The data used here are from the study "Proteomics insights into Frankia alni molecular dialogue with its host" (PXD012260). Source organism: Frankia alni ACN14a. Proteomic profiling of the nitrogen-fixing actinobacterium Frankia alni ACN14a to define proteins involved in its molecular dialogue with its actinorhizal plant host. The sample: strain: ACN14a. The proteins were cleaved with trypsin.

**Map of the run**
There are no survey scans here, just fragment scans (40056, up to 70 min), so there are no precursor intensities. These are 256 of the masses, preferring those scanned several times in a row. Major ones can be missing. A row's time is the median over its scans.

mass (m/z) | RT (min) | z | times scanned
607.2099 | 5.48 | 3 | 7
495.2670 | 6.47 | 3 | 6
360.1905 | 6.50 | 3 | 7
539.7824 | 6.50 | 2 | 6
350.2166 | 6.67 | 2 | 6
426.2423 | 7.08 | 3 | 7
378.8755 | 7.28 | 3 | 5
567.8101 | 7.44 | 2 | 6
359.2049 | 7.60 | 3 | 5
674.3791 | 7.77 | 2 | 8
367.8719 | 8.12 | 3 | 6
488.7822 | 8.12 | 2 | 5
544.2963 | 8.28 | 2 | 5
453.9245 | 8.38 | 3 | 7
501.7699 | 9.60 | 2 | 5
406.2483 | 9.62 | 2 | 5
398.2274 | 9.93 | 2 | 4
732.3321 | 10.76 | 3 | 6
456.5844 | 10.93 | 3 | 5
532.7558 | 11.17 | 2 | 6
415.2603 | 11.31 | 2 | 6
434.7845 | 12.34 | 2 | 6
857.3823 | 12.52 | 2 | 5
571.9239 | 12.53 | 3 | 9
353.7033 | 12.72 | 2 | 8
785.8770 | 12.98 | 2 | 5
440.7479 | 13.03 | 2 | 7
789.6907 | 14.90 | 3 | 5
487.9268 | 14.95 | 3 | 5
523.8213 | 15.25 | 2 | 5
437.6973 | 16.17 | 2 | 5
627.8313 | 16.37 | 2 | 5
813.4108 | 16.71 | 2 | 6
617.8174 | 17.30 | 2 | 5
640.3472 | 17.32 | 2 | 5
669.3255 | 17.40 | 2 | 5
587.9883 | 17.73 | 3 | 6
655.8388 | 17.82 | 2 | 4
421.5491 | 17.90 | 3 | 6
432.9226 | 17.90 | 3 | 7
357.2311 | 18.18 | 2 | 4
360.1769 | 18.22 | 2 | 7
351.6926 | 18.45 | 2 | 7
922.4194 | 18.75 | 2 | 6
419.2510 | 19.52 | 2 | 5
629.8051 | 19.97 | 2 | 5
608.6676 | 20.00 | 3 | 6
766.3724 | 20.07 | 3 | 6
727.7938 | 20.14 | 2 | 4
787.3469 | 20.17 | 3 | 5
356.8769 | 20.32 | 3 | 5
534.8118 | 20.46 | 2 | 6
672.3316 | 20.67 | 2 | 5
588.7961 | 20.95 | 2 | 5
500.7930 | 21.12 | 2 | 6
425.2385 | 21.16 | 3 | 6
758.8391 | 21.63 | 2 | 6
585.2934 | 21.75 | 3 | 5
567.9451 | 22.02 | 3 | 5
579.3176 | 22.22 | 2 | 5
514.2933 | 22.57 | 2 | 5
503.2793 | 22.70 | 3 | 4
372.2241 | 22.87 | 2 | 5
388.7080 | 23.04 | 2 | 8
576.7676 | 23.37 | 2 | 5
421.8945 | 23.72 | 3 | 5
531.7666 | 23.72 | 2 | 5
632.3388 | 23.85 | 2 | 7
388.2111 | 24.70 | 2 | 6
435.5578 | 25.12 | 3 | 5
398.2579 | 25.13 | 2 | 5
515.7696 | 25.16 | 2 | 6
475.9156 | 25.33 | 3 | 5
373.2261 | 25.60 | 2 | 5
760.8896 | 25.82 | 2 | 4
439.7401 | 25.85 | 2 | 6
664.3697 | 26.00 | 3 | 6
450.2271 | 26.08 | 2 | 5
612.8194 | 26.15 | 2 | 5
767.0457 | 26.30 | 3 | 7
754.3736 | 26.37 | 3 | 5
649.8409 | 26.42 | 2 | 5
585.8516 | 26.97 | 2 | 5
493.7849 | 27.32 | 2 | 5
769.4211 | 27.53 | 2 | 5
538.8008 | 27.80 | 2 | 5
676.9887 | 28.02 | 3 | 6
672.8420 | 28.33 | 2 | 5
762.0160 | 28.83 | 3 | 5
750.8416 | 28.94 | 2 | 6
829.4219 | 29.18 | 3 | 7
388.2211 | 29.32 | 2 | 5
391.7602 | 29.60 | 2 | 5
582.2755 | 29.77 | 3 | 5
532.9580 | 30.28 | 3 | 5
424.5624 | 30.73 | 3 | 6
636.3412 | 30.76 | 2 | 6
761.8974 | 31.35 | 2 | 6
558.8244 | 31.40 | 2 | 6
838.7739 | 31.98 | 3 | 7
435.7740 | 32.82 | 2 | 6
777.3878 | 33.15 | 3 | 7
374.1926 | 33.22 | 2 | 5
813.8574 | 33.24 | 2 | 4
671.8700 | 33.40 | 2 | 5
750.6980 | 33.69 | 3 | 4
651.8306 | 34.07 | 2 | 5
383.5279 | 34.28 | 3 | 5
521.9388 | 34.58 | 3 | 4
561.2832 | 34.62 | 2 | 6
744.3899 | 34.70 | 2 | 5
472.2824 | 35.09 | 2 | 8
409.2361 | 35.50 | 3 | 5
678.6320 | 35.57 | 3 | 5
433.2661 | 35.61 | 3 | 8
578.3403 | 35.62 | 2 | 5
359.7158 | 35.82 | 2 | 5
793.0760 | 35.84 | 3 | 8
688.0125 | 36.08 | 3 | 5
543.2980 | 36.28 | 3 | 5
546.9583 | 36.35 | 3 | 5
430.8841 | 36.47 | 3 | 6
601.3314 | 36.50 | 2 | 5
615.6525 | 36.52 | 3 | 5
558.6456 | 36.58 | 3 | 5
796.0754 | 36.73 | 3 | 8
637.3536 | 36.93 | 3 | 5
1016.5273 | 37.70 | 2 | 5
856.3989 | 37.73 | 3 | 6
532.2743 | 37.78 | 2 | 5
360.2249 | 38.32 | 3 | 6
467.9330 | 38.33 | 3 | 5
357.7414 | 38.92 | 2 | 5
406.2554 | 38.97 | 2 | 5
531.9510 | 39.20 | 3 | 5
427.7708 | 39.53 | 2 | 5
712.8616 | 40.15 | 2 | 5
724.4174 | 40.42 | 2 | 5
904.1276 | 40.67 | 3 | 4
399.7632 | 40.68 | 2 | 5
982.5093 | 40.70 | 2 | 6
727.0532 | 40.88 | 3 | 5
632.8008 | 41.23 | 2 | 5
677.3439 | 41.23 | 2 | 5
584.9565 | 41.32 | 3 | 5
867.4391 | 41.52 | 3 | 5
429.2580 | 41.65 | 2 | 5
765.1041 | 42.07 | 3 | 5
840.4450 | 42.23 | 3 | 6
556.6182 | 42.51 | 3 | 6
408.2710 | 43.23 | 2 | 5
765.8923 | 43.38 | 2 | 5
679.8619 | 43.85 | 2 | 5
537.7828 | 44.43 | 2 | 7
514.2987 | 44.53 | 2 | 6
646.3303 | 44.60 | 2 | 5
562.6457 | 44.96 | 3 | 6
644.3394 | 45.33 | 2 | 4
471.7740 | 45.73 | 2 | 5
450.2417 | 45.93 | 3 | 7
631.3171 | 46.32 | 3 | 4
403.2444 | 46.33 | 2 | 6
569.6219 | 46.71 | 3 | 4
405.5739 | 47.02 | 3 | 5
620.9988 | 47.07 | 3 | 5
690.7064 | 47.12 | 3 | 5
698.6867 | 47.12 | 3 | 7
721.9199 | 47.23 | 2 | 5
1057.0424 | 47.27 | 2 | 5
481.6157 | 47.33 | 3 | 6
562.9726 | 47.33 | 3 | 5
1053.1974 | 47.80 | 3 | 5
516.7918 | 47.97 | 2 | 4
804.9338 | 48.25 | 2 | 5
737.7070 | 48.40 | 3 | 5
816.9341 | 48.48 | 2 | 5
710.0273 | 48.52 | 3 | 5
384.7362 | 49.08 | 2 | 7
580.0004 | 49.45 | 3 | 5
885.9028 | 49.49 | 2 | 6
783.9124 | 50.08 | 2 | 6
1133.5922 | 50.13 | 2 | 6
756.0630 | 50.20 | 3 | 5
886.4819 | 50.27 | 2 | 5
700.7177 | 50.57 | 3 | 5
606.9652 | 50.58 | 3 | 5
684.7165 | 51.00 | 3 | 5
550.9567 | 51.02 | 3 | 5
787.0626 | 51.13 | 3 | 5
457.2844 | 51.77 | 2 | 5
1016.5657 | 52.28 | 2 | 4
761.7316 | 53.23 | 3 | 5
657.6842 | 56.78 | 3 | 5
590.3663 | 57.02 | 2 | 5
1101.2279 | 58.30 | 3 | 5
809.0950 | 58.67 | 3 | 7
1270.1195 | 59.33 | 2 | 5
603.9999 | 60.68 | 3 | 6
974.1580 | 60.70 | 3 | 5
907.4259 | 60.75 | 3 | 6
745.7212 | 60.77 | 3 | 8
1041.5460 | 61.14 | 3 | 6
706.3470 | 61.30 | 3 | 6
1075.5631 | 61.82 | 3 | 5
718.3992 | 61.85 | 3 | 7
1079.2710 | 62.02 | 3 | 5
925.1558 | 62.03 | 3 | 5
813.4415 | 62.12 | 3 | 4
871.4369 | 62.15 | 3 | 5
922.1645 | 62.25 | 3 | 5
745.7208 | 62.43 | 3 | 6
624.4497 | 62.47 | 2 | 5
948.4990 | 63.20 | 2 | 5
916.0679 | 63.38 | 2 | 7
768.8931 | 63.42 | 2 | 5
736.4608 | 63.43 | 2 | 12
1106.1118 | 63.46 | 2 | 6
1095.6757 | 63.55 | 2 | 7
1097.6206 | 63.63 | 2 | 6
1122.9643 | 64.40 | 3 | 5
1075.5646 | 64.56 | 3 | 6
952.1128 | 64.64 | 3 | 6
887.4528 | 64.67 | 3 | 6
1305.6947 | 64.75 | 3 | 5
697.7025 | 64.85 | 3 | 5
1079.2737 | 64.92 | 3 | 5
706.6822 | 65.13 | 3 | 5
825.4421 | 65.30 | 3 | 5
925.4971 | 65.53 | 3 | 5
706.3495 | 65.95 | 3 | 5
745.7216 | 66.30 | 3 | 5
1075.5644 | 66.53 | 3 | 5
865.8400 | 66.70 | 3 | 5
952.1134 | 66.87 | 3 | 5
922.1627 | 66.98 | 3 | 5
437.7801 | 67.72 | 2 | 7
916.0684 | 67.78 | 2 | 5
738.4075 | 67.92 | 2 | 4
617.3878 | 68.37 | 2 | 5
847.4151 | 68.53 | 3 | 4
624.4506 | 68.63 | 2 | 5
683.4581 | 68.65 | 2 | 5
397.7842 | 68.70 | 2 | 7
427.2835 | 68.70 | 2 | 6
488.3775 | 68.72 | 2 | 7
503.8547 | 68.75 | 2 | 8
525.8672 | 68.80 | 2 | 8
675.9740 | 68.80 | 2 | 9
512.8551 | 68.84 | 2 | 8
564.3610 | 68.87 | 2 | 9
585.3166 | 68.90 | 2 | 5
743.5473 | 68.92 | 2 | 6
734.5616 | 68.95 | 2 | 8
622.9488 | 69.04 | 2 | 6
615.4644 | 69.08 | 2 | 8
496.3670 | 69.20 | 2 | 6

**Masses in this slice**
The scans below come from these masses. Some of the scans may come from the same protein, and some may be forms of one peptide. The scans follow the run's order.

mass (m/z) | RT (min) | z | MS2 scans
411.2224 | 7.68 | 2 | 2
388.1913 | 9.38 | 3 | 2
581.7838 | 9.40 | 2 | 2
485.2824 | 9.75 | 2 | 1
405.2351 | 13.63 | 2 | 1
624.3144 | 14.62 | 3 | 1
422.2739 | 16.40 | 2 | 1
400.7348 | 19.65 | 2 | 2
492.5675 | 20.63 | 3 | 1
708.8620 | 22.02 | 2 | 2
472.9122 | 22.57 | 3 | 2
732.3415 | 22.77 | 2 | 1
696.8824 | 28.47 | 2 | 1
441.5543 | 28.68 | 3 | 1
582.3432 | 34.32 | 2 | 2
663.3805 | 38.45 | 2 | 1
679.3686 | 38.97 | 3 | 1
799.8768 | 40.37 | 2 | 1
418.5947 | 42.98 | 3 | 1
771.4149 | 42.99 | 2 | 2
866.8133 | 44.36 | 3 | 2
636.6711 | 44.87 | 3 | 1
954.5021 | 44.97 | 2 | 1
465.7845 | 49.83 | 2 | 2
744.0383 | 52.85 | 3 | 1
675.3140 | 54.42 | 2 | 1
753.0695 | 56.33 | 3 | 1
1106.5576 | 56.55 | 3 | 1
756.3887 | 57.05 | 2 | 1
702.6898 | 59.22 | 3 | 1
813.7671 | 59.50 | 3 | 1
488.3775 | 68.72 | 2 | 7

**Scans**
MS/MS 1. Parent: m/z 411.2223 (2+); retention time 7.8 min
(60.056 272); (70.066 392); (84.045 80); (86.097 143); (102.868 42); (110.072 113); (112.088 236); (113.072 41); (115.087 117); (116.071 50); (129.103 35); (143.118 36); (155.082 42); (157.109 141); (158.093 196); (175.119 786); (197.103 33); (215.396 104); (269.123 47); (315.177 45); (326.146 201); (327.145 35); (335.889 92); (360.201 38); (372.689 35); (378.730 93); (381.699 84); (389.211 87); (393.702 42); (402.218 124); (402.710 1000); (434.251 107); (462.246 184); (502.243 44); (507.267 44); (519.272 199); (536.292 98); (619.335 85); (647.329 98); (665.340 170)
Assignment: RGTFGQR, near certain
Fragment matches: 175.12 y1, 360.20 y3, 507.27 y4, 665.34 y6, 315.18 b3, 462.25 b4, 519.27 b5, 647.33 b6, 157.11 y1-H2O, 158.09 y1-NH3, 197.10 b2-NH3, 502.24 b5-NH3, 434.25 a4, 619.34 a6, 402.22 precursor-H2O^2, 402.71 precursor-NH3^2, 84.05 imm. Q-NH3, 112.09 imm. R-NH3

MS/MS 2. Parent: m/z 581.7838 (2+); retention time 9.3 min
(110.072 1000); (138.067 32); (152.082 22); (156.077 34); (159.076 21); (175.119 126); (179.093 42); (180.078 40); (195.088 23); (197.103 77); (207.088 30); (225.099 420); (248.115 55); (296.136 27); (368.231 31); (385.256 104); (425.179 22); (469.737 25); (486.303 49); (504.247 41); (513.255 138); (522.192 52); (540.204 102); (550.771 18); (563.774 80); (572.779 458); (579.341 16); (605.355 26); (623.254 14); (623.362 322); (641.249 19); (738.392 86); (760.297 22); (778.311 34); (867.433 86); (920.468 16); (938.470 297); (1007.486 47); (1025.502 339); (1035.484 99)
Assignment: HSAEDHTPLR, near certain
Fragment matches: 175.12 y1, 385.26 y3, 486.30 y4, 623.36 y5, 738.39 y6, 867.43 y7, 938.47 y8, 469.74 y8^2, 1025.50 y9, 513.26 y9^2, 225.10 b2, 296.14 b3, 425.18 b4, 540.20 b5, 778.31 b7, 368.23 y3-NH3, 605.36 y5-H2O, 920.47 y8-H2O, 1007.49 y9-H2O, 504.25 y9-H2O^2, 207.09 b2-H2O, 522.19 b5-H2O, 760.30 b7-H2O, 197.10 a2, 572.78 precursor-H2O^2, 159.08 internal-SA, 110.07 imm. H

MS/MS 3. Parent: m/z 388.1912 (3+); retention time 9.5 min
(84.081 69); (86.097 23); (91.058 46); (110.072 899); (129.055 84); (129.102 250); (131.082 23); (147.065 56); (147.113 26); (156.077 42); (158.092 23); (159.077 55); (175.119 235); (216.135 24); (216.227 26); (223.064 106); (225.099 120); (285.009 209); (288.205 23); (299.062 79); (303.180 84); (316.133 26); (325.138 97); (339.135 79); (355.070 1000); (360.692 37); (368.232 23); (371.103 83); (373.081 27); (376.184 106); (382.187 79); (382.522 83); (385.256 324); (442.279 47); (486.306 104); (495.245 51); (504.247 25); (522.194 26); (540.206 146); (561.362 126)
Same neutral mass as scan 2, in a different charge state and at about the same time. Recurring here: scan 2's b2, b5, y1, y3 and y4.
Assignment: HSAEDHTPLR, near certain
Fragment matches: 175.12 y1, 288.21 y2, 385.26 y3, 486.31 y4, 225.10 b2, 540.21 b5, 339.14 b6^2, 158.09 y1-NH3, 368.23 y3-NH3, 303.18 y5-H2O^2, 360.69 y6-H2O^2, 504.25 y9-H2O^2, 522.19 b5-H2O, 382.19 precursor-H2O^3, 382.52 precursor-NH3^3, 131.08 internal-SA-CO, 159.08 internal-SA, 86.10 imm. L/I, 110.07 imm. H

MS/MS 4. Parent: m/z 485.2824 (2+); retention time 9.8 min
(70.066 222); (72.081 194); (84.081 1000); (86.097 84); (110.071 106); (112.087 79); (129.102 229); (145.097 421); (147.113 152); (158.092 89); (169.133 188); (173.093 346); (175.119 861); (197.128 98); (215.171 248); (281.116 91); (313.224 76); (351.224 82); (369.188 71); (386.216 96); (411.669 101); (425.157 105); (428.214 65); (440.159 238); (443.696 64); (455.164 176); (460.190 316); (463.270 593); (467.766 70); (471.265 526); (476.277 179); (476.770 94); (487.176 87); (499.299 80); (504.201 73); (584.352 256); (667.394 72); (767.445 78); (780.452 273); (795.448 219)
Assignment: TAGRIPAQR, near certain
Fragment matches: 175.12 y1, 471.27 y4, 584.35 y5, 173.09 b2, 386.22 b4, 499.30 b5, 667.39 b7, 795.45 b8, 158.09 y1-NH3, 780.45 y7-NH3, 369.19 b4-NH3, 145.10 a2, 476.28 precursor-H2O^2, 476.77 precursor-NH3^2, 70.07 imm. P, 86.10 imm. L/I, 112.09 imm. R-NH3

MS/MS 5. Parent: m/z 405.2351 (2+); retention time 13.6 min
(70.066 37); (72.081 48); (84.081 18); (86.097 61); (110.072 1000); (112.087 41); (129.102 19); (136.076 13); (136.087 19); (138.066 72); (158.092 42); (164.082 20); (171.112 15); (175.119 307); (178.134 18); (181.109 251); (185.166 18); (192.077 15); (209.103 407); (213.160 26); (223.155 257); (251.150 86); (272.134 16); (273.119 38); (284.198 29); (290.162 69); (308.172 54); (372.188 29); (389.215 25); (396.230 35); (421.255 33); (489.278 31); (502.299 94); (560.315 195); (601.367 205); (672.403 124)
Assignment: HAVLVDR, near certain
Fragment matches: 175.12 y1, 389.22 y3, 502.30 y4, 601.37 y5, 672.40 y6, 209.10 b2, 308.17 b3, 421.26 b4, 158.09 y1-NH3, 272.13 y2-H2O, 273.12 y2-NH3, 372.19 y3-NH3, 290.16 b3-H2O, 181.11 a2, 396.23 precursor-H2O^2, 171.11 internal-AV, 185.17 internal-VL-CO, 213.16 internal-VL, 284.20 internal-AVL, 72.08 imm. V, 86.10 imm. L/I, 110.07 imm. H, 112.09 imm. R-NH3

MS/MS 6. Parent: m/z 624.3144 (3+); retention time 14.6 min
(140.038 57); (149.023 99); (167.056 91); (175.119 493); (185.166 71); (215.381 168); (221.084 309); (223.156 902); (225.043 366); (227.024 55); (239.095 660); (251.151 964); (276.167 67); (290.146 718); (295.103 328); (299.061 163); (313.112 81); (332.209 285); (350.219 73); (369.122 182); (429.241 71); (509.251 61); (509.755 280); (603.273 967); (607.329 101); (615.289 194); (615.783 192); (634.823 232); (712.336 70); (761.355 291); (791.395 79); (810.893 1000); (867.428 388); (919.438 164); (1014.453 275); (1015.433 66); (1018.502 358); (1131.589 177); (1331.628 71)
Assignment: HLVVHRDPAQDPTDDR, very likely
Fragment matches: 175.12 y1, 290.15 y2, 603.27 y5, 1014.45 y9, 761.36 y13^2, 810.89 y14^2, 867.43 y15^2, 251.15 b2, 350.22 b3, 429.24 b7^2, 634.82 b11^2, 791.40 b14^2, 332.21 b3-H2O, 223.16 a2

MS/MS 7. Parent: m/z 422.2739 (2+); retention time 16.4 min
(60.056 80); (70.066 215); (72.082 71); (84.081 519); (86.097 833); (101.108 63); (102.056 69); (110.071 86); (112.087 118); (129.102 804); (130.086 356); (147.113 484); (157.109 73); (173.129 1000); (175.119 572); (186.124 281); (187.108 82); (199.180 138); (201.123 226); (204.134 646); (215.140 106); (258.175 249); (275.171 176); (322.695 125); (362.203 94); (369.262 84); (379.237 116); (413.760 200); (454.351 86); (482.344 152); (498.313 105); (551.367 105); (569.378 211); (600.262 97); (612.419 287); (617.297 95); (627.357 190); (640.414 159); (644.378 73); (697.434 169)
Assignment: RVLLSAGK, near certain
Fragment matches: 147.11 y1, 204.13 y2, 275.17 y3, 362.20 y4, 369.26 b3, 482.34 b4, 569.38 b5, 640.41 b6, 697.43 b7, 129.10 y1-H2O, 130.09 y1-NH3, 186.12 y2-H2O, 187.11 y2-NH3, 551.37 b5-H2O, 454.35 a4, 612.42 a6, 413.76 precursor-NH3^2, 72.08 imm. V, 84.08 imm. K-NH3, 86.10 imm. L/I, 101.11 imm. K, 112.09 imm. R-NH3

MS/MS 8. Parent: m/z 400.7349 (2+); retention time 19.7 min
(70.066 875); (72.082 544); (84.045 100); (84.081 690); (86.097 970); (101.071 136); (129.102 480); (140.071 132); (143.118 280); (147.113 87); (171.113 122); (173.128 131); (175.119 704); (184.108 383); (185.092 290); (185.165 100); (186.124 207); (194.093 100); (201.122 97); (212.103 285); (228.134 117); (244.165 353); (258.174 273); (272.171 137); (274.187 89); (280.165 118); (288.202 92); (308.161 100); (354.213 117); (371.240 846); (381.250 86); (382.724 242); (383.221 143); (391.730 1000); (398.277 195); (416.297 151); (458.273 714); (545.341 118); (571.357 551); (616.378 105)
Assignment: QTLSPVR, near certain
Fragment matches: 175.12 y1, 274.19 y2, 371.24 y3, 458.27 y4, 571.36 y5, 354.21 y3-NH3, 212.10 b2-H2O, 101.07 a1, 391.73 precursor-H2O^2, 173.13 internal-LS-CO, 185.09 internal-SP, 201.12 internal-LS, 70.07 imm. P, 72.08 imm. V, 84.05 imm. Q-NH3, 86.10 imm. L/I
Further peaks fit a co-eluting peptide: KLGVPSAEIRK (3+, m/z 399.92): 147.11 y1, 398.28 b4, 416.30 y3, 545.34 y4, 616.38 y5

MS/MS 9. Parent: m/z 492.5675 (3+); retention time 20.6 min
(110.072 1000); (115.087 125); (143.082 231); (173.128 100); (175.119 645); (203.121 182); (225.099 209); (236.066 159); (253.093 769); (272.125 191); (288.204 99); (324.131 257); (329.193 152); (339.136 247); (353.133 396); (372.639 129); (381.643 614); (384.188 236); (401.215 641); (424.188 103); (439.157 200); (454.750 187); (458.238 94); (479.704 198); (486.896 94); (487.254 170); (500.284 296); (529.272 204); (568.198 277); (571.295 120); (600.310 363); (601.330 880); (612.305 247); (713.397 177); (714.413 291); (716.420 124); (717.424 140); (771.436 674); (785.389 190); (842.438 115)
Assignment: DHADEHGLTVPER, near certain
Fragment matches: 175.12 y1, 401.22 y3, 500.28 y4, 601.33 y5, 714.41 y6, 771.44 y7, 454.75 y8^2, 612.31 y11^2, 253.09 b2, 324.13 b3, 439.16 b4, 568.20 b5, 353.13 b6^2, 381.64 b7^2, 384.19 y3-NH3, 372.64 b7-H2O^2, 479.70 b9-H2O^2, 225.10 a2, 486.90 precursor-NH3^3, 110.07 imm. H

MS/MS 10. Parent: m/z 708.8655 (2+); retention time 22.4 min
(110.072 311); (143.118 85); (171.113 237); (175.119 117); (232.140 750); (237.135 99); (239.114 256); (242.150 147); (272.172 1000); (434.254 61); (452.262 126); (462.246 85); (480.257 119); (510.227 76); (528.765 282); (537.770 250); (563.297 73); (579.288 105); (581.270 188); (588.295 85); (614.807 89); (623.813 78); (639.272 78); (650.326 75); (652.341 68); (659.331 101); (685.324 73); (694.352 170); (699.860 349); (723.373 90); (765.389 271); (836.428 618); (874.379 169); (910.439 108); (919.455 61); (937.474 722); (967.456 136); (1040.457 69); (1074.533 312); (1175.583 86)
Assignment: VAATHTAALAYDGR, near certain
Fragment matches: 175.12 y1, 232.14 y2, 510.23 y4, 581.27 y5, 694.35 y6, 765.39 y7, 836.43 y8, 937.47 y9, 1074.53 y10, 537.77 y10^2, 1175.58 y11, 588.30 y11^2, 623.81 y12^2, 659.33 y13^2, 171.11 b2, 242.15 b3, 480.26 b5, 652.34 b7, 723.37 b8, 919.46 y9-H2O, 528.77 y10-H2O^2, 579.29 y11-H2O^2, 614.81 y12-H2O^2, 650.33 y13-H2O^2, 462.25 b5-H2O, 563.30 b6-H2O, 143.12 a2, 452.26 a5, 699.86 precursor-H2O^2, 239.11 internal-TH, 110.07 imm. H

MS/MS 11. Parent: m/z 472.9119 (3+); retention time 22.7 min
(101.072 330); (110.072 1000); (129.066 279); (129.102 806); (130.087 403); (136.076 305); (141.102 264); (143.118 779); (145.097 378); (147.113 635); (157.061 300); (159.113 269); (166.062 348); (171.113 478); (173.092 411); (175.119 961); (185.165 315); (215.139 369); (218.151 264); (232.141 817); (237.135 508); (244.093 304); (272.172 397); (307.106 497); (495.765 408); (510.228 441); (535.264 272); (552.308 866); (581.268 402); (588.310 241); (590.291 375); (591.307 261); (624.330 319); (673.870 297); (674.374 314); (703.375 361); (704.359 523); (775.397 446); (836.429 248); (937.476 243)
Same neutral mass as scan 10, at another charge and at about the same time. Recurring here: that scan's b2, y1, y2, y4, y5, y8 and y9.
Assignment: VAATHTAALAYDGR, near certain
Fragment matches: 175.12 y1, 232.14 y2, 510.23 y4, 581.27 y5, 836.43 y8, 937.48 y9, 171.11 b2, 143.12 a2, 110.07 imm. H, 136.08 imm. Y

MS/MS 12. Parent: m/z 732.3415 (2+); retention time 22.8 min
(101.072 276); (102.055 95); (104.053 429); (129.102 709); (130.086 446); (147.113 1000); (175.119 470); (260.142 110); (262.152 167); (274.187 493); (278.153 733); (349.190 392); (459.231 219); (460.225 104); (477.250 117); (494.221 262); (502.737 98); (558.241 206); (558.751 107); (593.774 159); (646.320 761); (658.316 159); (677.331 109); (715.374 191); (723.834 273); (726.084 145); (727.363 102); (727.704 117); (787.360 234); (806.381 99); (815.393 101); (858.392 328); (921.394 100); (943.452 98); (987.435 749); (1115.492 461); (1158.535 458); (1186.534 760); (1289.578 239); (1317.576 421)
Assignment: GDITRDEAEQAMK, near certain
Fragment matches: 147.11 y1, 278.15 y2, 349.19 y3, 477.25 y4, 677.33 y6, 806.38 y7, 921.39 y8, 646.32 y11^2, 658.32 b6, 787.36 b7, 858.39 b8, 987.44 b9, 494.22 b9^2, 1115.49 b10, 1186.53 b11, 593.77 b11^2, 1317.58 b12, 129.10 y1-H2O, 130.09 y1-NH3, 260.14 y2-H2O, 460.23 y4-NH3, 1158.54 a11, 1289.58 a12, 723.83 precursor-NH3^2, 101.07 imm. Q, 102.06 imm. E, 104.05 imm. M

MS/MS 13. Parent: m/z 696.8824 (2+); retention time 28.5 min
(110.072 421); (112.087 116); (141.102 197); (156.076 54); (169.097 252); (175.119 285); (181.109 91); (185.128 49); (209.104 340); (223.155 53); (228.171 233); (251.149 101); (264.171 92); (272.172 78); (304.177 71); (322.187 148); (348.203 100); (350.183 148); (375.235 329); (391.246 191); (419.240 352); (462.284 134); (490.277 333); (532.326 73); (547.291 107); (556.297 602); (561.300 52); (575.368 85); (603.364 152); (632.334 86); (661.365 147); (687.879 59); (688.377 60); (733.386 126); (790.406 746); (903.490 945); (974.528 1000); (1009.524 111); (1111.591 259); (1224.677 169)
Assignment: APLHALGTAADTVR, near certain
Fragment matches: 175.12 y1, 375.24 y3, 561.30 y5, 632.33 y6, 733.39 y7, 790.41 y8, 974.53 y10, 1111.59 y11, 556.30 y11^2, 1224.68 y12, 661.37 y13^2, 169.10 b2, 419.24 b4, 490.28 b5, 603.36 b6, 547.29 y11-H2O^2, 264.17 b3-H2O, 141.10 a2, 391.25 a4, 462.28 a5, 575.37 a6, 687.88 precursor-H2O^2, 688.38 precursor-NH3^2, 181.11 internal-HA-CO, 185.13 internal-AL, 209.10 internal-HA, 223.16 internal-LH-CO, 251.15 internal-LH, 322.19 internal-LHA, 348.20 internal-PLH, 532.33 internal-PLHAL, 110.07 imm. H, 112.09 imm. R-NH3

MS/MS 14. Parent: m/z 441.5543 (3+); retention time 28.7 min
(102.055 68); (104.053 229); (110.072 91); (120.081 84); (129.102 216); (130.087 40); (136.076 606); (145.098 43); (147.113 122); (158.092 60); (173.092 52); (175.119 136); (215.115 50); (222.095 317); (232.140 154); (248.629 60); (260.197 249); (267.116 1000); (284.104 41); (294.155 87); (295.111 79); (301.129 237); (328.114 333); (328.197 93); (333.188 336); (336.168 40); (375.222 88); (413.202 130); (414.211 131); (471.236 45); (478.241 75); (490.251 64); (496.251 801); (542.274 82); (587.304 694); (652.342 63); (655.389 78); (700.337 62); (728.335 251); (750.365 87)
Assignment: YHLGAEGVYTGR, near certain
Fragment matches: 175.12 y1, 232.14 y2, 333.19 y3, 496.25 y4, 248.63 y4^2, 652.34 y6, 301.13 b2, 414.21 b3, 471.24 b4, 542.27 b5, 728.34 b7, 158.09 y1-NH3, 215.12 y2-NH3, 478.24 y4-H2O, 700.34 a7, 102.06 imm. E, 110.07 imm. H, 136.08 imm. Y

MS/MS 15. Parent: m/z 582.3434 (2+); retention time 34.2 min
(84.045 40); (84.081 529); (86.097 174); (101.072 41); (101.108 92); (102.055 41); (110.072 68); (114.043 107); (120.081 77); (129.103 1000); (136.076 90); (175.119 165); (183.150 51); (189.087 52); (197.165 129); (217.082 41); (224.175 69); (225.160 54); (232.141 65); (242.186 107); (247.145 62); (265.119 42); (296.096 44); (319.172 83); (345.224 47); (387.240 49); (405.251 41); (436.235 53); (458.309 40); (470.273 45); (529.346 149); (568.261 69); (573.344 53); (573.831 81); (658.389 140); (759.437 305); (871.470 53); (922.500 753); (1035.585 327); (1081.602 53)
Assignment: KLYTEALIGR, near certain
Fragment matches: 175.12 y1, 232.14 y2, 345.22 y3, 458.31 y4, 529.35 y5, 658.39 y6, 759.44 y7, 922.50 y8, 1035.59 y9, 242.19 b2, 405.25 b3, 224.18 b2-H2O, 225.16 b2-NH3, 387.24 b3-H2O, 101.11 a1, 573.34 precursor-H2O^2, 573.83 precursor-NH3^2, 265.12 internal-YT, 84.05 imm. E-H2O, 84.08 imm. K-NH3, 86.10 imm. L/I, 102.06 imm. E, 136.08 imm. Y

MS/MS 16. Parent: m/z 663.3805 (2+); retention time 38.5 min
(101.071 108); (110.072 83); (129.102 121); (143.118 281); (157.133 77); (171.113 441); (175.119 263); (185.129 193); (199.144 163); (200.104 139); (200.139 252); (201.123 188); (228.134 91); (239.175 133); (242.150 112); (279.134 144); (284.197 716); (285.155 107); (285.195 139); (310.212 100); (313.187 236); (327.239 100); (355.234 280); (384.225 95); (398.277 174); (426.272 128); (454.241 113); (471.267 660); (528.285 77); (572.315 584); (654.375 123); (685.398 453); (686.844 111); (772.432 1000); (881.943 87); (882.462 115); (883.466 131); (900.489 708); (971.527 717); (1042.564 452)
Assignment: GILAAQSITPQAR, near certain
Fragment matches: 175.12 y1, 471.27 y4, 572.32 y5, 685.40 y6, 772.43 y7, 900.49 y8, 971.53 y9, 1042.56 y10, 171.11 b2, 284.20 b3, 355.23 b4, 426.27 b5, 454.24 y4-NH3, 883.47 y8-NH3, 143.12 a2, 327.24 a4, 398.28 a5, 654.38 precursor-H2O^2, 157.13 internal-LA-CO, 185.13 internal-LA, 200.10 internal-AQ, 201.12 internal-SI, 384.23 internal-LAAQ, 101.07 imm. Q

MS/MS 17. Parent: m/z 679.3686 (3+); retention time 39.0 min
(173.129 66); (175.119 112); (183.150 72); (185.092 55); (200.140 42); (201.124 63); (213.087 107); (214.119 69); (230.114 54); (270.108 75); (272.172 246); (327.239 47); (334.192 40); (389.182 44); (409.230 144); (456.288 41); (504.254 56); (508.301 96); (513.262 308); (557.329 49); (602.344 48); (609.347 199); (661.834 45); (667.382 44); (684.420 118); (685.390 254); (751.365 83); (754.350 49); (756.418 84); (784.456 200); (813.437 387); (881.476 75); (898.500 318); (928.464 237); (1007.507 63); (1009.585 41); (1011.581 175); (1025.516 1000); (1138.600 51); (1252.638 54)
Assignment: KVVETQVNLPDGFTVHPR, near certain
Fragment matches: 175.12 y1, 272.17 y2, 409.23 y3, 508.30 y4, 609.35 y5, 756.42 y6, 813.44 y7, 928.46 y8, 1025.52 y9, 513.26 y9^2, 1138.60 y10, 1252.64 y11, 327.24 b3, 557.33 b5, 685.39 b6, 784.46 b7, 898.50 b8, 1011.58 b9, 1007.51 y9-H2O, 504.25 y9-H2O^2, 667.38 b6-H2O, 334.19 b6-H2O^2, 881.48 b8-NH3, 173.13 internal-TV-CO, 185.09 internal-PD-CO, 201.12 internal-TV, 213.09 internal-PD, 214.12 internal-VN, 230.11 internal-TQ, 270.11 internal-PDG

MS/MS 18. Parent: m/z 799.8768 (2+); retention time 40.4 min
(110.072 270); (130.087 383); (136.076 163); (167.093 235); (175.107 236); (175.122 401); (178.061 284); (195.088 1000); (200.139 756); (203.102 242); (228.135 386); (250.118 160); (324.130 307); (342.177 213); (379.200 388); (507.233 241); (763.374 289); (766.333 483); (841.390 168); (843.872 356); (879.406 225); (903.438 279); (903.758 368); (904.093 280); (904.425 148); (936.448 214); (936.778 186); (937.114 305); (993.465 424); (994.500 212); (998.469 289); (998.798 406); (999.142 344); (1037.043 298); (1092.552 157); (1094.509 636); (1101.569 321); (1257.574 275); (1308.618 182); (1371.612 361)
Assignment: NINYTNIC(+57.02)VTAC(+57.02)R, near certain
Fragment matches: 175.12 y1, 507.23 y4, 766.33 y6, 1094.51 y9, 1257.57 y10, 1371.61 y11, 228.14 b2, 342.18 b3, 200.14 a2, 136.08 imm. Y

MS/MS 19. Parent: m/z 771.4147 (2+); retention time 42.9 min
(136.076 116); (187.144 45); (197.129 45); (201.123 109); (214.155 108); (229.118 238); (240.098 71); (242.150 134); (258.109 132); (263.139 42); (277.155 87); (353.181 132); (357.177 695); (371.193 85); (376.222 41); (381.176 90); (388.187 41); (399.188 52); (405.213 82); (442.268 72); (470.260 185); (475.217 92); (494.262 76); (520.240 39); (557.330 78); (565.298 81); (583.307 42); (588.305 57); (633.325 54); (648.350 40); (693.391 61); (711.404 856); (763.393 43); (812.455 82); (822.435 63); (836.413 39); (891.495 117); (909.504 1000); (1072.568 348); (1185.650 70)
Assignment: VEQLYPTPGPELAK, near certain
Fragment matches: 557.33 y5, 711.40 y7, 812.46 y8, 909.50 y9, 1072.57 y10, 1185.65 y11, 229.12 b2, 357.18 b3, 470.26 b4, 633.33 b5, 442.27 y4-H2O, 693.39 y7-H2O, 891.50 y9-H2O, 648.35 y12-H2O^2, 201.12 a2, 214.16 internal-QL-CO, 240.10 internal-EQ-H2O, 242.15 internal-QL, 258.11 internal-EQ, 277.16 internal-LY, 353.18 internal-PTPG, 371.19 internal-EQL, 381.18 internal-PGPE, 405.21 internal-QLY, 494.26 internal-PGPEL, 565.30 internal-PGPELA, 136.08 imm. Y

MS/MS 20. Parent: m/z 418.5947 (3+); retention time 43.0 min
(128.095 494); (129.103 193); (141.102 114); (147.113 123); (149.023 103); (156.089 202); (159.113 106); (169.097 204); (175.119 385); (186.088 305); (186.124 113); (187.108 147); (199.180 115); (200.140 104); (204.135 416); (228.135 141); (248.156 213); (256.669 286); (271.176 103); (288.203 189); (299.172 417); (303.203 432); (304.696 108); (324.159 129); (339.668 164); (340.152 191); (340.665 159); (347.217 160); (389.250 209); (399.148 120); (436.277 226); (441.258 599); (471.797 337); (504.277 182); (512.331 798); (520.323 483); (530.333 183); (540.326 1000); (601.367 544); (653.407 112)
Assignment: GRLNVLANIVGK, near certain
Fragment matches: 147.11 y1, 204.14 y2, 303.20 y3, 530.33 y5, 601.37 y6, 441.26 b4, 540.33 b5, 653.41 b6, 129.10 y1-H2O, 186.12 y2-H2O, 187.11 y2-NH3, 512.33 a5, 299.17 internal-LAN

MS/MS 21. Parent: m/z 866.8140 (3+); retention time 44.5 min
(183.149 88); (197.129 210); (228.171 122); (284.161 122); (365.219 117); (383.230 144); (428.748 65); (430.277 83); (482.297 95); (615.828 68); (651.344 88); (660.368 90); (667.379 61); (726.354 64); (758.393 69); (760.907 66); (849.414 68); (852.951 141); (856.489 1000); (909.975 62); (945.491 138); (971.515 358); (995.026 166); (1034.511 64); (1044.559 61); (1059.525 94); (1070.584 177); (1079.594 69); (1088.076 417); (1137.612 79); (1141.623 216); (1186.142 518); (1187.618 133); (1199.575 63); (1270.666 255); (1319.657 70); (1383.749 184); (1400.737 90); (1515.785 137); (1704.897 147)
Assignment: KVPVSVVANPSHLEAVDPVTEGVVR, near certain
Fragment matches: 430.28 y4, 660.37 y6, 856.49 y8, 428.75 y8^2, 971.52 y9, 1070.58 y10, 1141.62 y11, 1270.67 y12, 1383.75 y13, 760.91 y14^2, 1704.90 y16, 852.95 y16^2, 909.98 y17^2, 945.49 y18^2, 995.03 y19^2, 1044.56 y20^2, 1088.08 y21^2, 1137.61 y22^2, 1186.14 y23^2, 228.17 b2, 197.13 internal-VP, 284.16 internal-PVS, 383.23 internal-VPVS, 482.30 internal-PVSVV

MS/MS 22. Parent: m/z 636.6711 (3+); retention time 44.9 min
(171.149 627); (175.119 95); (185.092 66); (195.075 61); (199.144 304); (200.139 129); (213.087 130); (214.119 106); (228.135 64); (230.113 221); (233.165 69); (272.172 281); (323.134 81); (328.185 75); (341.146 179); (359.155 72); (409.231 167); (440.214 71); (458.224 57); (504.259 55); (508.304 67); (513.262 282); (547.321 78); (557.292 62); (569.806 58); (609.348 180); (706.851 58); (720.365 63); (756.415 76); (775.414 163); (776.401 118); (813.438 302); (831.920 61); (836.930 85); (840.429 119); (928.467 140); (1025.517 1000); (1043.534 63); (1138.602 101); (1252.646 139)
Against scan 17, this peptide measures about 128.09 Da lighter. Shared peaks include scan 17's y5, y6, y7, y8, y9, y9^2, y10 and y11. Moved by the same mass: that scan's b3 to 199.14 (b2 here), b6 to 557.29 (b5 here).
Assignment: VVETQVNLPDGFTVHPR, near certain
Fragment matches: 175.12 y1, 272.17 y2, 409.23 y3, 508.30 y4, 609.35 y5, 756.42 y6, 813.44 y7, 928.47 y8, 1025.52 y9, 513.26 y9^2, 1138.60 y10, 569.81 y10^2, 1252.65 y11, 199.14 b2, 328.19 b3, 557.29 b5, 504.26 y9-H2O^2, 171.15 a2, 185.09 internal-PD-CO, 200.14 internal-QV-CO, 213.09 internal-PD, 214.12 internal-VN, 228.14 internal-QV, 230.11 internal-TQ, 341.15 internal-ETQ-H2O, 359.16 internal-ETQ, 440.21 internal-NLPD, 458.22 internal-VETQ

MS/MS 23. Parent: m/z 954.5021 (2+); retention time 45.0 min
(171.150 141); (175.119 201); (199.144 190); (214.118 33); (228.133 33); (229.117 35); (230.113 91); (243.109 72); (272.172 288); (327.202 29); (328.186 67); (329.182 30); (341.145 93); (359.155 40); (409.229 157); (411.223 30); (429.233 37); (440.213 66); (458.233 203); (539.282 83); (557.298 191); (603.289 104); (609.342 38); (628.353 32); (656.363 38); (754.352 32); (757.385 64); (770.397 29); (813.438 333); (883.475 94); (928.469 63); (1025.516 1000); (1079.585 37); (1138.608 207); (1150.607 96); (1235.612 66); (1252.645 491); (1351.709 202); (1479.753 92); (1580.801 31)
The same neutral mass as scan 22, at another charge and at about the same time. Shared peaks include that scan's y2, y3, y5, y7, y8, y9, y10 and y11.
Assignment: VVETQVNLPDGFTVHPR, near certain
Fragment matches: 175.12 y1, 272.17 y2, 409.23 y3, 609.34 y5, 813.44 y7, 928.47 y8, 1025.52 y9, 1138.61 y10, 1252.65 y11, 1351.71 y12, 1479.75 y13, 1580.80 y14, 199.14 b2, 328.19 b3, 429.23 b4, 557.30 b5, 656.36 b6, 770.40 b7, 883.48 b8, 1235.61 y11-NH3, 411.22 b4-H2O, 539.28 b5-H2O, 171.15 a2, 214.12 internal-VN, 228.13 internal-QV, 229.12 internal-VE, 230.11 internal-TQ, 327.20 internal-VNL, 329.18 internal-TQV, 341.15 internal-ETQ-H2O, 359.16 internal-ETQ, 440.21 internal-NLPD

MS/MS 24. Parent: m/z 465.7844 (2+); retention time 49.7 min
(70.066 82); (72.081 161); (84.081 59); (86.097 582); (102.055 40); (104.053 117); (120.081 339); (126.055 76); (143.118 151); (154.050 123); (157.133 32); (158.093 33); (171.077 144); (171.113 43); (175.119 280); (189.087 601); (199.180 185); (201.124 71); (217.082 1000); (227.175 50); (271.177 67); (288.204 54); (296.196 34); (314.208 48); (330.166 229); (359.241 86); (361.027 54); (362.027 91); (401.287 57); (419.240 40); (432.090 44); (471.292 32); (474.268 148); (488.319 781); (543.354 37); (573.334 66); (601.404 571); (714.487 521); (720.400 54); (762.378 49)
Assignment: SELISLIR, near certain
Fragment matches: 175.12 y1, 288.20 y2, 401.29 y3, 488.32 y4, 601.40 y5, 714.49 y6, 217.08 b2, 330.17 b3, 158.09 y1-NH3, 271.18 y2-NH3, 471.29 y4-NH3, 189.09 a2, 199.18 internal-LI-CO, 201.12 internal-IS, 227.18 internal-LI, 296.20 internal-LIS-H2O, 314.21 internal-LIS, 86.10 imm. L/I, 102.06 imm. E
Further peaks fit a co-eluting peptide: KTVTIMFVDIAR (3+, m/z 465.27): 359.24 y3, 474.27 y4, 543.35 b5, 573.33 y5, 720.40 y6

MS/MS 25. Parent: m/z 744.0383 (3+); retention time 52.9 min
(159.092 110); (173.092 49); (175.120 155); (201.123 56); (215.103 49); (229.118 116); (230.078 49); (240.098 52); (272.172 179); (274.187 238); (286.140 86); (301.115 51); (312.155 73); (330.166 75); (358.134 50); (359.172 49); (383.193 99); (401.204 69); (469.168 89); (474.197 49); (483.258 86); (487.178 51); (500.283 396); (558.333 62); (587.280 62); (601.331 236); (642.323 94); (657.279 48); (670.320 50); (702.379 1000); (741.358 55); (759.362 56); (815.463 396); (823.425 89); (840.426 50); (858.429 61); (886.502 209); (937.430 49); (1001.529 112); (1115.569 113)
Assignment: IDTAWTAVEQNDAITTPEVR, near certain
Fragment matches: 175.12 y1, 274.19 y2, 500.28 y4, 601.33 y5, 702.38 y6, 815.46 y7, 886.50 y8, 1001.53 y9, 1115.57 y10, 229.12 b2, 330.17 b3, 401.20 b4, 587.28 b5, 759.36 b7, 858.43 b8, 483.26 y4-NH3, 312.16 b3-H2O, 383.19 b4-H2O, 670.32 b6-H2O, 741.36 b7-H2O, 840.43 b8-H2O, 201.12 a2, 173.09 internal-TA, 230.08 internal-ND, 301.12 internal-NDA, 358.13 internal-QND, 359.17 internal-TAW, 474.20 internal-DTAW, 487.18 internal-EQND, 159.09 imm. W

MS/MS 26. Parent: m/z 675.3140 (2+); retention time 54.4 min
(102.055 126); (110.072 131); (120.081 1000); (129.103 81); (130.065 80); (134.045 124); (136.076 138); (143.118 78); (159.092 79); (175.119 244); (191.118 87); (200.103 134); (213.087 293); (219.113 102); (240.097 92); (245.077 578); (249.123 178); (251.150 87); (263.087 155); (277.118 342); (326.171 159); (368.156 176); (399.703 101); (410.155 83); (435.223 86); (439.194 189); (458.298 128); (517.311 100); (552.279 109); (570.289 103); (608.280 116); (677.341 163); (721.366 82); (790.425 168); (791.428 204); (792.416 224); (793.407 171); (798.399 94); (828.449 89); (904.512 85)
Assignment: EQQALVEAAFED, very likely
Fragment matches: 134.05 y1, 263.09 y2, 410.16 y3, 570.29 b5, 798.40 b7, 245.08 y2-H2O, 240.10 b2-H2O, 368.16 b3-H2O, 439.19 b4-H2O, 552.28 b5-H2O, 102.06 a1, 191.12 internal-AF-CO, 200.10 internal-QA, 219.11 internal-AF, 249.12 internal-FE-CO, 277.12 internal-FE, 120.08 imm. F
Further peaks fit a co-eluting peptide: HLADNGLAPDLILC(+57.02)SAALR (3+, m/z 674.03): 175.12 y1, 251.15 b2, 517.31 y5, 608.28 b6, 677.34 y6, 721.37 b7, 790.43 y7

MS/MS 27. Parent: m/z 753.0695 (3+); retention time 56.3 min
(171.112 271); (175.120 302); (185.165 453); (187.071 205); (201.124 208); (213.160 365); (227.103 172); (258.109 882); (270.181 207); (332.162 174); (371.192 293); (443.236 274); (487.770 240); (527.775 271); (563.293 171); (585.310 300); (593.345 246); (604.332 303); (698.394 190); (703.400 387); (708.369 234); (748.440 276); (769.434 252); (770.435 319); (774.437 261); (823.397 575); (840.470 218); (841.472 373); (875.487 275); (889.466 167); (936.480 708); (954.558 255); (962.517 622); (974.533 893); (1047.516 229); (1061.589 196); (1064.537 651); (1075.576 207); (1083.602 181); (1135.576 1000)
Assignment: IVTTPEEAAAAAAVSTAVSAEAVK, very likely
Fragment matches: 604.33 y6, 703.40 y7, 774.44 y8, 875.49 y9, 962.52 y10, 1061.59 y11, 213.16 b2, 185.17 a2, 371.19 internal-AEAV

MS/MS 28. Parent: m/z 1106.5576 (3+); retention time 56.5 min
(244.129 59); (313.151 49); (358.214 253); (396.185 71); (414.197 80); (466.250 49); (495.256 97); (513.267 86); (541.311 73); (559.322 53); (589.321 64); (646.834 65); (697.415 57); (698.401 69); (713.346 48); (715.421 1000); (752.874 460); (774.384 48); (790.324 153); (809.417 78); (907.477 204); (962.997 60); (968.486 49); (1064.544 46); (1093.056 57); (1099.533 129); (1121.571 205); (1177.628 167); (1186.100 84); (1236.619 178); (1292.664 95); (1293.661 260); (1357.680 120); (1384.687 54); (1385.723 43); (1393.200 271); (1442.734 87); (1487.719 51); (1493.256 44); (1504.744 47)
Assignment: AATSTVAELTEGGWQPVIPDDFVTDPSTVRR as its M+2 isotope, near certain
Fragment matches: 715.42 y6, 358.21 y6^2, 466.25 y8^2, 1177.63 y10, 589.32 y10^2, 1292.66 y11, 646.83 y11^2, 1504.74 y13, 752.87 y13^2, 809.42 y14^2, 907.48 y16^2, 1064.54 y18^2, 1093.06 y19^2, 1121.57 y20^2, 1186.10 y21^2, 1236.62 y22^2, 1357.68 y24^2, 1393.20 y25^2, 1442.73 y26^2, 1493.26 y27^2, 244.13 b3, 697.42 y6-H2O, 698.40 y6-NH3, 1487.72 y13-NH3, 963.00 y17-NH3^2, 1384.69 y25-NH3^2, 313.15 b4-H2O, 414.20 b5-H2O, 513.27 b6-H2O, 713.35 b8-H2O, 541.31 internal-PSTVR, 1293.66 y11 iso1

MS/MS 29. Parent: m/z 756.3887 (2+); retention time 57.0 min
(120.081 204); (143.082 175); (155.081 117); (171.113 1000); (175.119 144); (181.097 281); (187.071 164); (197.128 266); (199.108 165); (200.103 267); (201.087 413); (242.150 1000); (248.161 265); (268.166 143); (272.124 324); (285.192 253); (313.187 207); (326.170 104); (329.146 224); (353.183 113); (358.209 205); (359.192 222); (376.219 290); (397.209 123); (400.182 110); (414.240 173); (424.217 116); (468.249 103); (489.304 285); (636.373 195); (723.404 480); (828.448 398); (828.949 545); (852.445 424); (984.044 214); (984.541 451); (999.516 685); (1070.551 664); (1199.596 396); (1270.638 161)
Assignment: LGAAEAFESFLQTK, near certain
Fragment matches: 248.16 y2, 376.22 y3, 489.30 y4, 636.37 y5, 723.40 y6, 852.45 y7, 999.52 y8, 1070.55 y9, 1199.60 y10, 1270.64 y11, 171.11 b2, 242.15 b3, 313.19 b4, 358.21 y3-H2O, 359.19 y3-NH3, 424.22 b5-H2O, 285.19 a4, 143.08 internal-AA, 200.10 internal-GAA, 201.09 internal-AE, 272.12 internal-AAE, 329.15 internal-GAAE, 120.08 imm. F

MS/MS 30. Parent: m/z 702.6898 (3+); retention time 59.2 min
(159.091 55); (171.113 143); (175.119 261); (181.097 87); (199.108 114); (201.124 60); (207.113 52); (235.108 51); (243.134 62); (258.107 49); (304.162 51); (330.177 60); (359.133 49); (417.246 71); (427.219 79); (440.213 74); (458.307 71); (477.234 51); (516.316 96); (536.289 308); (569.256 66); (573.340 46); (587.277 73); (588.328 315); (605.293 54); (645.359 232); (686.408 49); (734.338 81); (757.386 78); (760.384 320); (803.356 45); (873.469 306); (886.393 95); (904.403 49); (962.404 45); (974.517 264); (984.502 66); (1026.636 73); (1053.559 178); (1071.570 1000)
Assignment: FSLEGAESTIPTLDEVLER, near certain
Fragment matches: 175.12 y1, 304.16 y2, 417.25 y3, 516.32 y4, 645.36 y5, 760.38 y6, 873.47 y7, 974.52 y8, 1071.57 y9, 536.29 y9^2, 235.11 b2, 477.23 b4, 605.29 b6, 734.34 b7, 1053.56 y9-H2O, 803.36 b8-H2O, 904.40 b9-H2O, 207.11 a2, 171.11 internal-PT-CO, 181.10 internal-PT-H2O, 199.11 internal-PT, 201.12 internal-SL, 243.13 internal-LE, 258.11 internal-EGA, 427.22 internal-PTLD

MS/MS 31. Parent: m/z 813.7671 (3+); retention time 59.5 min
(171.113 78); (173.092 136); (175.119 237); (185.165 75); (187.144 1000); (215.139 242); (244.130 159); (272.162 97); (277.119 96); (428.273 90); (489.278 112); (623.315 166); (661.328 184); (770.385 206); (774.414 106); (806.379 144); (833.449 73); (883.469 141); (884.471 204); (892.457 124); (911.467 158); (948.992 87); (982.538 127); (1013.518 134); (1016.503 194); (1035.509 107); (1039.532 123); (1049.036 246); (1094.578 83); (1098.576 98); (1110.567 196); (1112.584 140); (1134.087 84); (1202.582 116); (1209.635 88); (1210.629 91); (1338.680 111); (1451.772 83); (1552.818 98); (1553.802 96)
Assignment: no peptide assigned

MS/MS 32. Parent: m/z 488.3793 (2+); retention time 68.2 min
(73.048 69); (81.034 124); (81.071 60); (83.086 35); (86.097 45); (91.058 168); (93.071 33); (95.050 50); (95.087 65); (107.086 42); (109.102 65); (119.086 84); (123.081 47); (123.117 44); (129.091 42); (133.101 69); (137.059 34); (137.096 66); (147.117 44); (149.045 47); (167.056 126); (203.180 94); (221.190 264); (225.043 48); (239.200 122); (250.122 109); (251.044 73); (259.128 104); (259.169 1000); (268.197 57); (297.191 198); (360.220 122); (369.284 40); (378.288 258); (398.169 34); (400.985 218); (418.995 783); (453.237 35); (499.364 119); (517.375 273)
Assignment: unassigned

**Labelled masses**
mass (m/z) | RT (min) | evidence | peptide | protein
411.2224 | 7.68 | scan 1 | RGTFGQR | sucA
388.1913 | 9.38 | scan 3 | HSAEDHTPLR | sucA
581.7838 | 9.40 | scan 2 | HSAEDHTPLR | sucA
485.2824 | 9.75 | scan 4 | TAGRIPAQR | mqnC
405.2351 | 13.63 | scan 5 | HAVLVDR | sucA
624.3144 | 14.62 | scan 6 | HLVVHRDPAQDPTDDR | mqnC
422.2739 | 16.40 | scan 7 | RVLLSAGK | sucA
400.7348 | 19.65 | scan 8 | QTLSPVR | sucA
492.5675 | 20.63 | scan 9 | DHADEHGLTVPER | Lsr2 protein (Q0RMX1)
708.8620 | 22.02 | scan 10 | VAATHTAALAYDGR | Lsr2 protein (Q0RMX1)
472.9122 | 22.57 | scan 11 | VAATHTAALAYDGR | Lsr2 protein (Q0RMX1)
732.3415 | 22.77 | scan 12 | GDITRDEAEQAMK | sucA
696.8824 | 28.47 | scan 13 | APLHALGTAADTVR | mqnC
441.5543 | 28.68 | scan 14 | YHLGAEGVYTGR | sucA
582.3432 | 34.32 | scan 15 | KLYTEALIGR | sucA
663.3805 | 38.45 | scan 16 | GILAAQSITPQAR | nucS
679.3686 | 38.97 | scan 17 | KVVETQVNLPDGFTVHPR | sucA
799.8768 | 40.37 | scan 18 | NINYTNIC(+57.02)VTAC(+57.02)R | mqnC
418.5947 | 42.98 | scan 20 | GRLNVLANIVGK | sucA
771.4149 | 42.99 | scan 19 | VEQLYPTPGPELAK | sucA
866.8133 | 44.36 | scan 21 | KVPVSVVANPSHLEAVDPVTEGVVR | sucA
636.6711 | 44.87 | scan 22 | VVETQVNLPDGFTVHPR | sucA
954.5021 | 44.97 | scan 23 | VVETQVNLPDGFTVHPR | sucA
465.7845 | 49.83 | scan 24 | SELISLIR | mqnC
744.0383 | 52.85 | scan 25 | IDTAWTAVEQNDAITTPEVR | Lsr2 protein (Q0RMX1)
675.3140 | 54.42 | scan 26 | EQQALVEAAFED | sucA
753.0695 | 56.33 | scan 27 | IVTTPEEAAAAAAVSTAVSAEAVK | sucA
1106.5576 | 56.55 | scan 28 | AATSTVAELTEGGWQPVIPDDFVTDPSTVRR as its M+2 isotope | sucA
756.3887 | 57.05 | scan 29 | LGAAEAFESFLQTK | sucA
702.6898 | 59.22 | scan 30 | FSLEGAESTIPTLDEVLER | sucA
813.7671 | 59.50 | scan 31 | unknown | -
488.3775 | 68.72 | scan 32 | unknown | -

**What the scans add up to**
- Scans 1, 2, 3, 5, 7, 8, 12, 14, 15, 17, 19, 20, 21, 22, 23, 26, 27, 28, 29 and 30: 18 peptides of 2-oxoglutarate dehydrogenase, E1 component (SucA) (sucA, Q0RD67). These scans cover residues 549-562, 569-587, 604-615, 641-652, 656-680, 830-852, 879-920, 966-989, 1119-1125, 1141-1178, 1201-1214 and 1277-1288 of its 1288 residues.
- Scans 4, 6, 13, 18 and 24: 5 peptides of Cyclic dehypoxanthine futalosine synthase (mqnC, Q0RRX5). These scans cover residues 35-48, 64-76, 337-353 and 359-374 of its 390 residues.
- Scans 9, 10, 11 and 25: 3 peptides of Lsr2 protein (FRAAL2476, Q0RMX1). These scans cover residues 14-27, 63-82 and 113-125 of its 171 residues.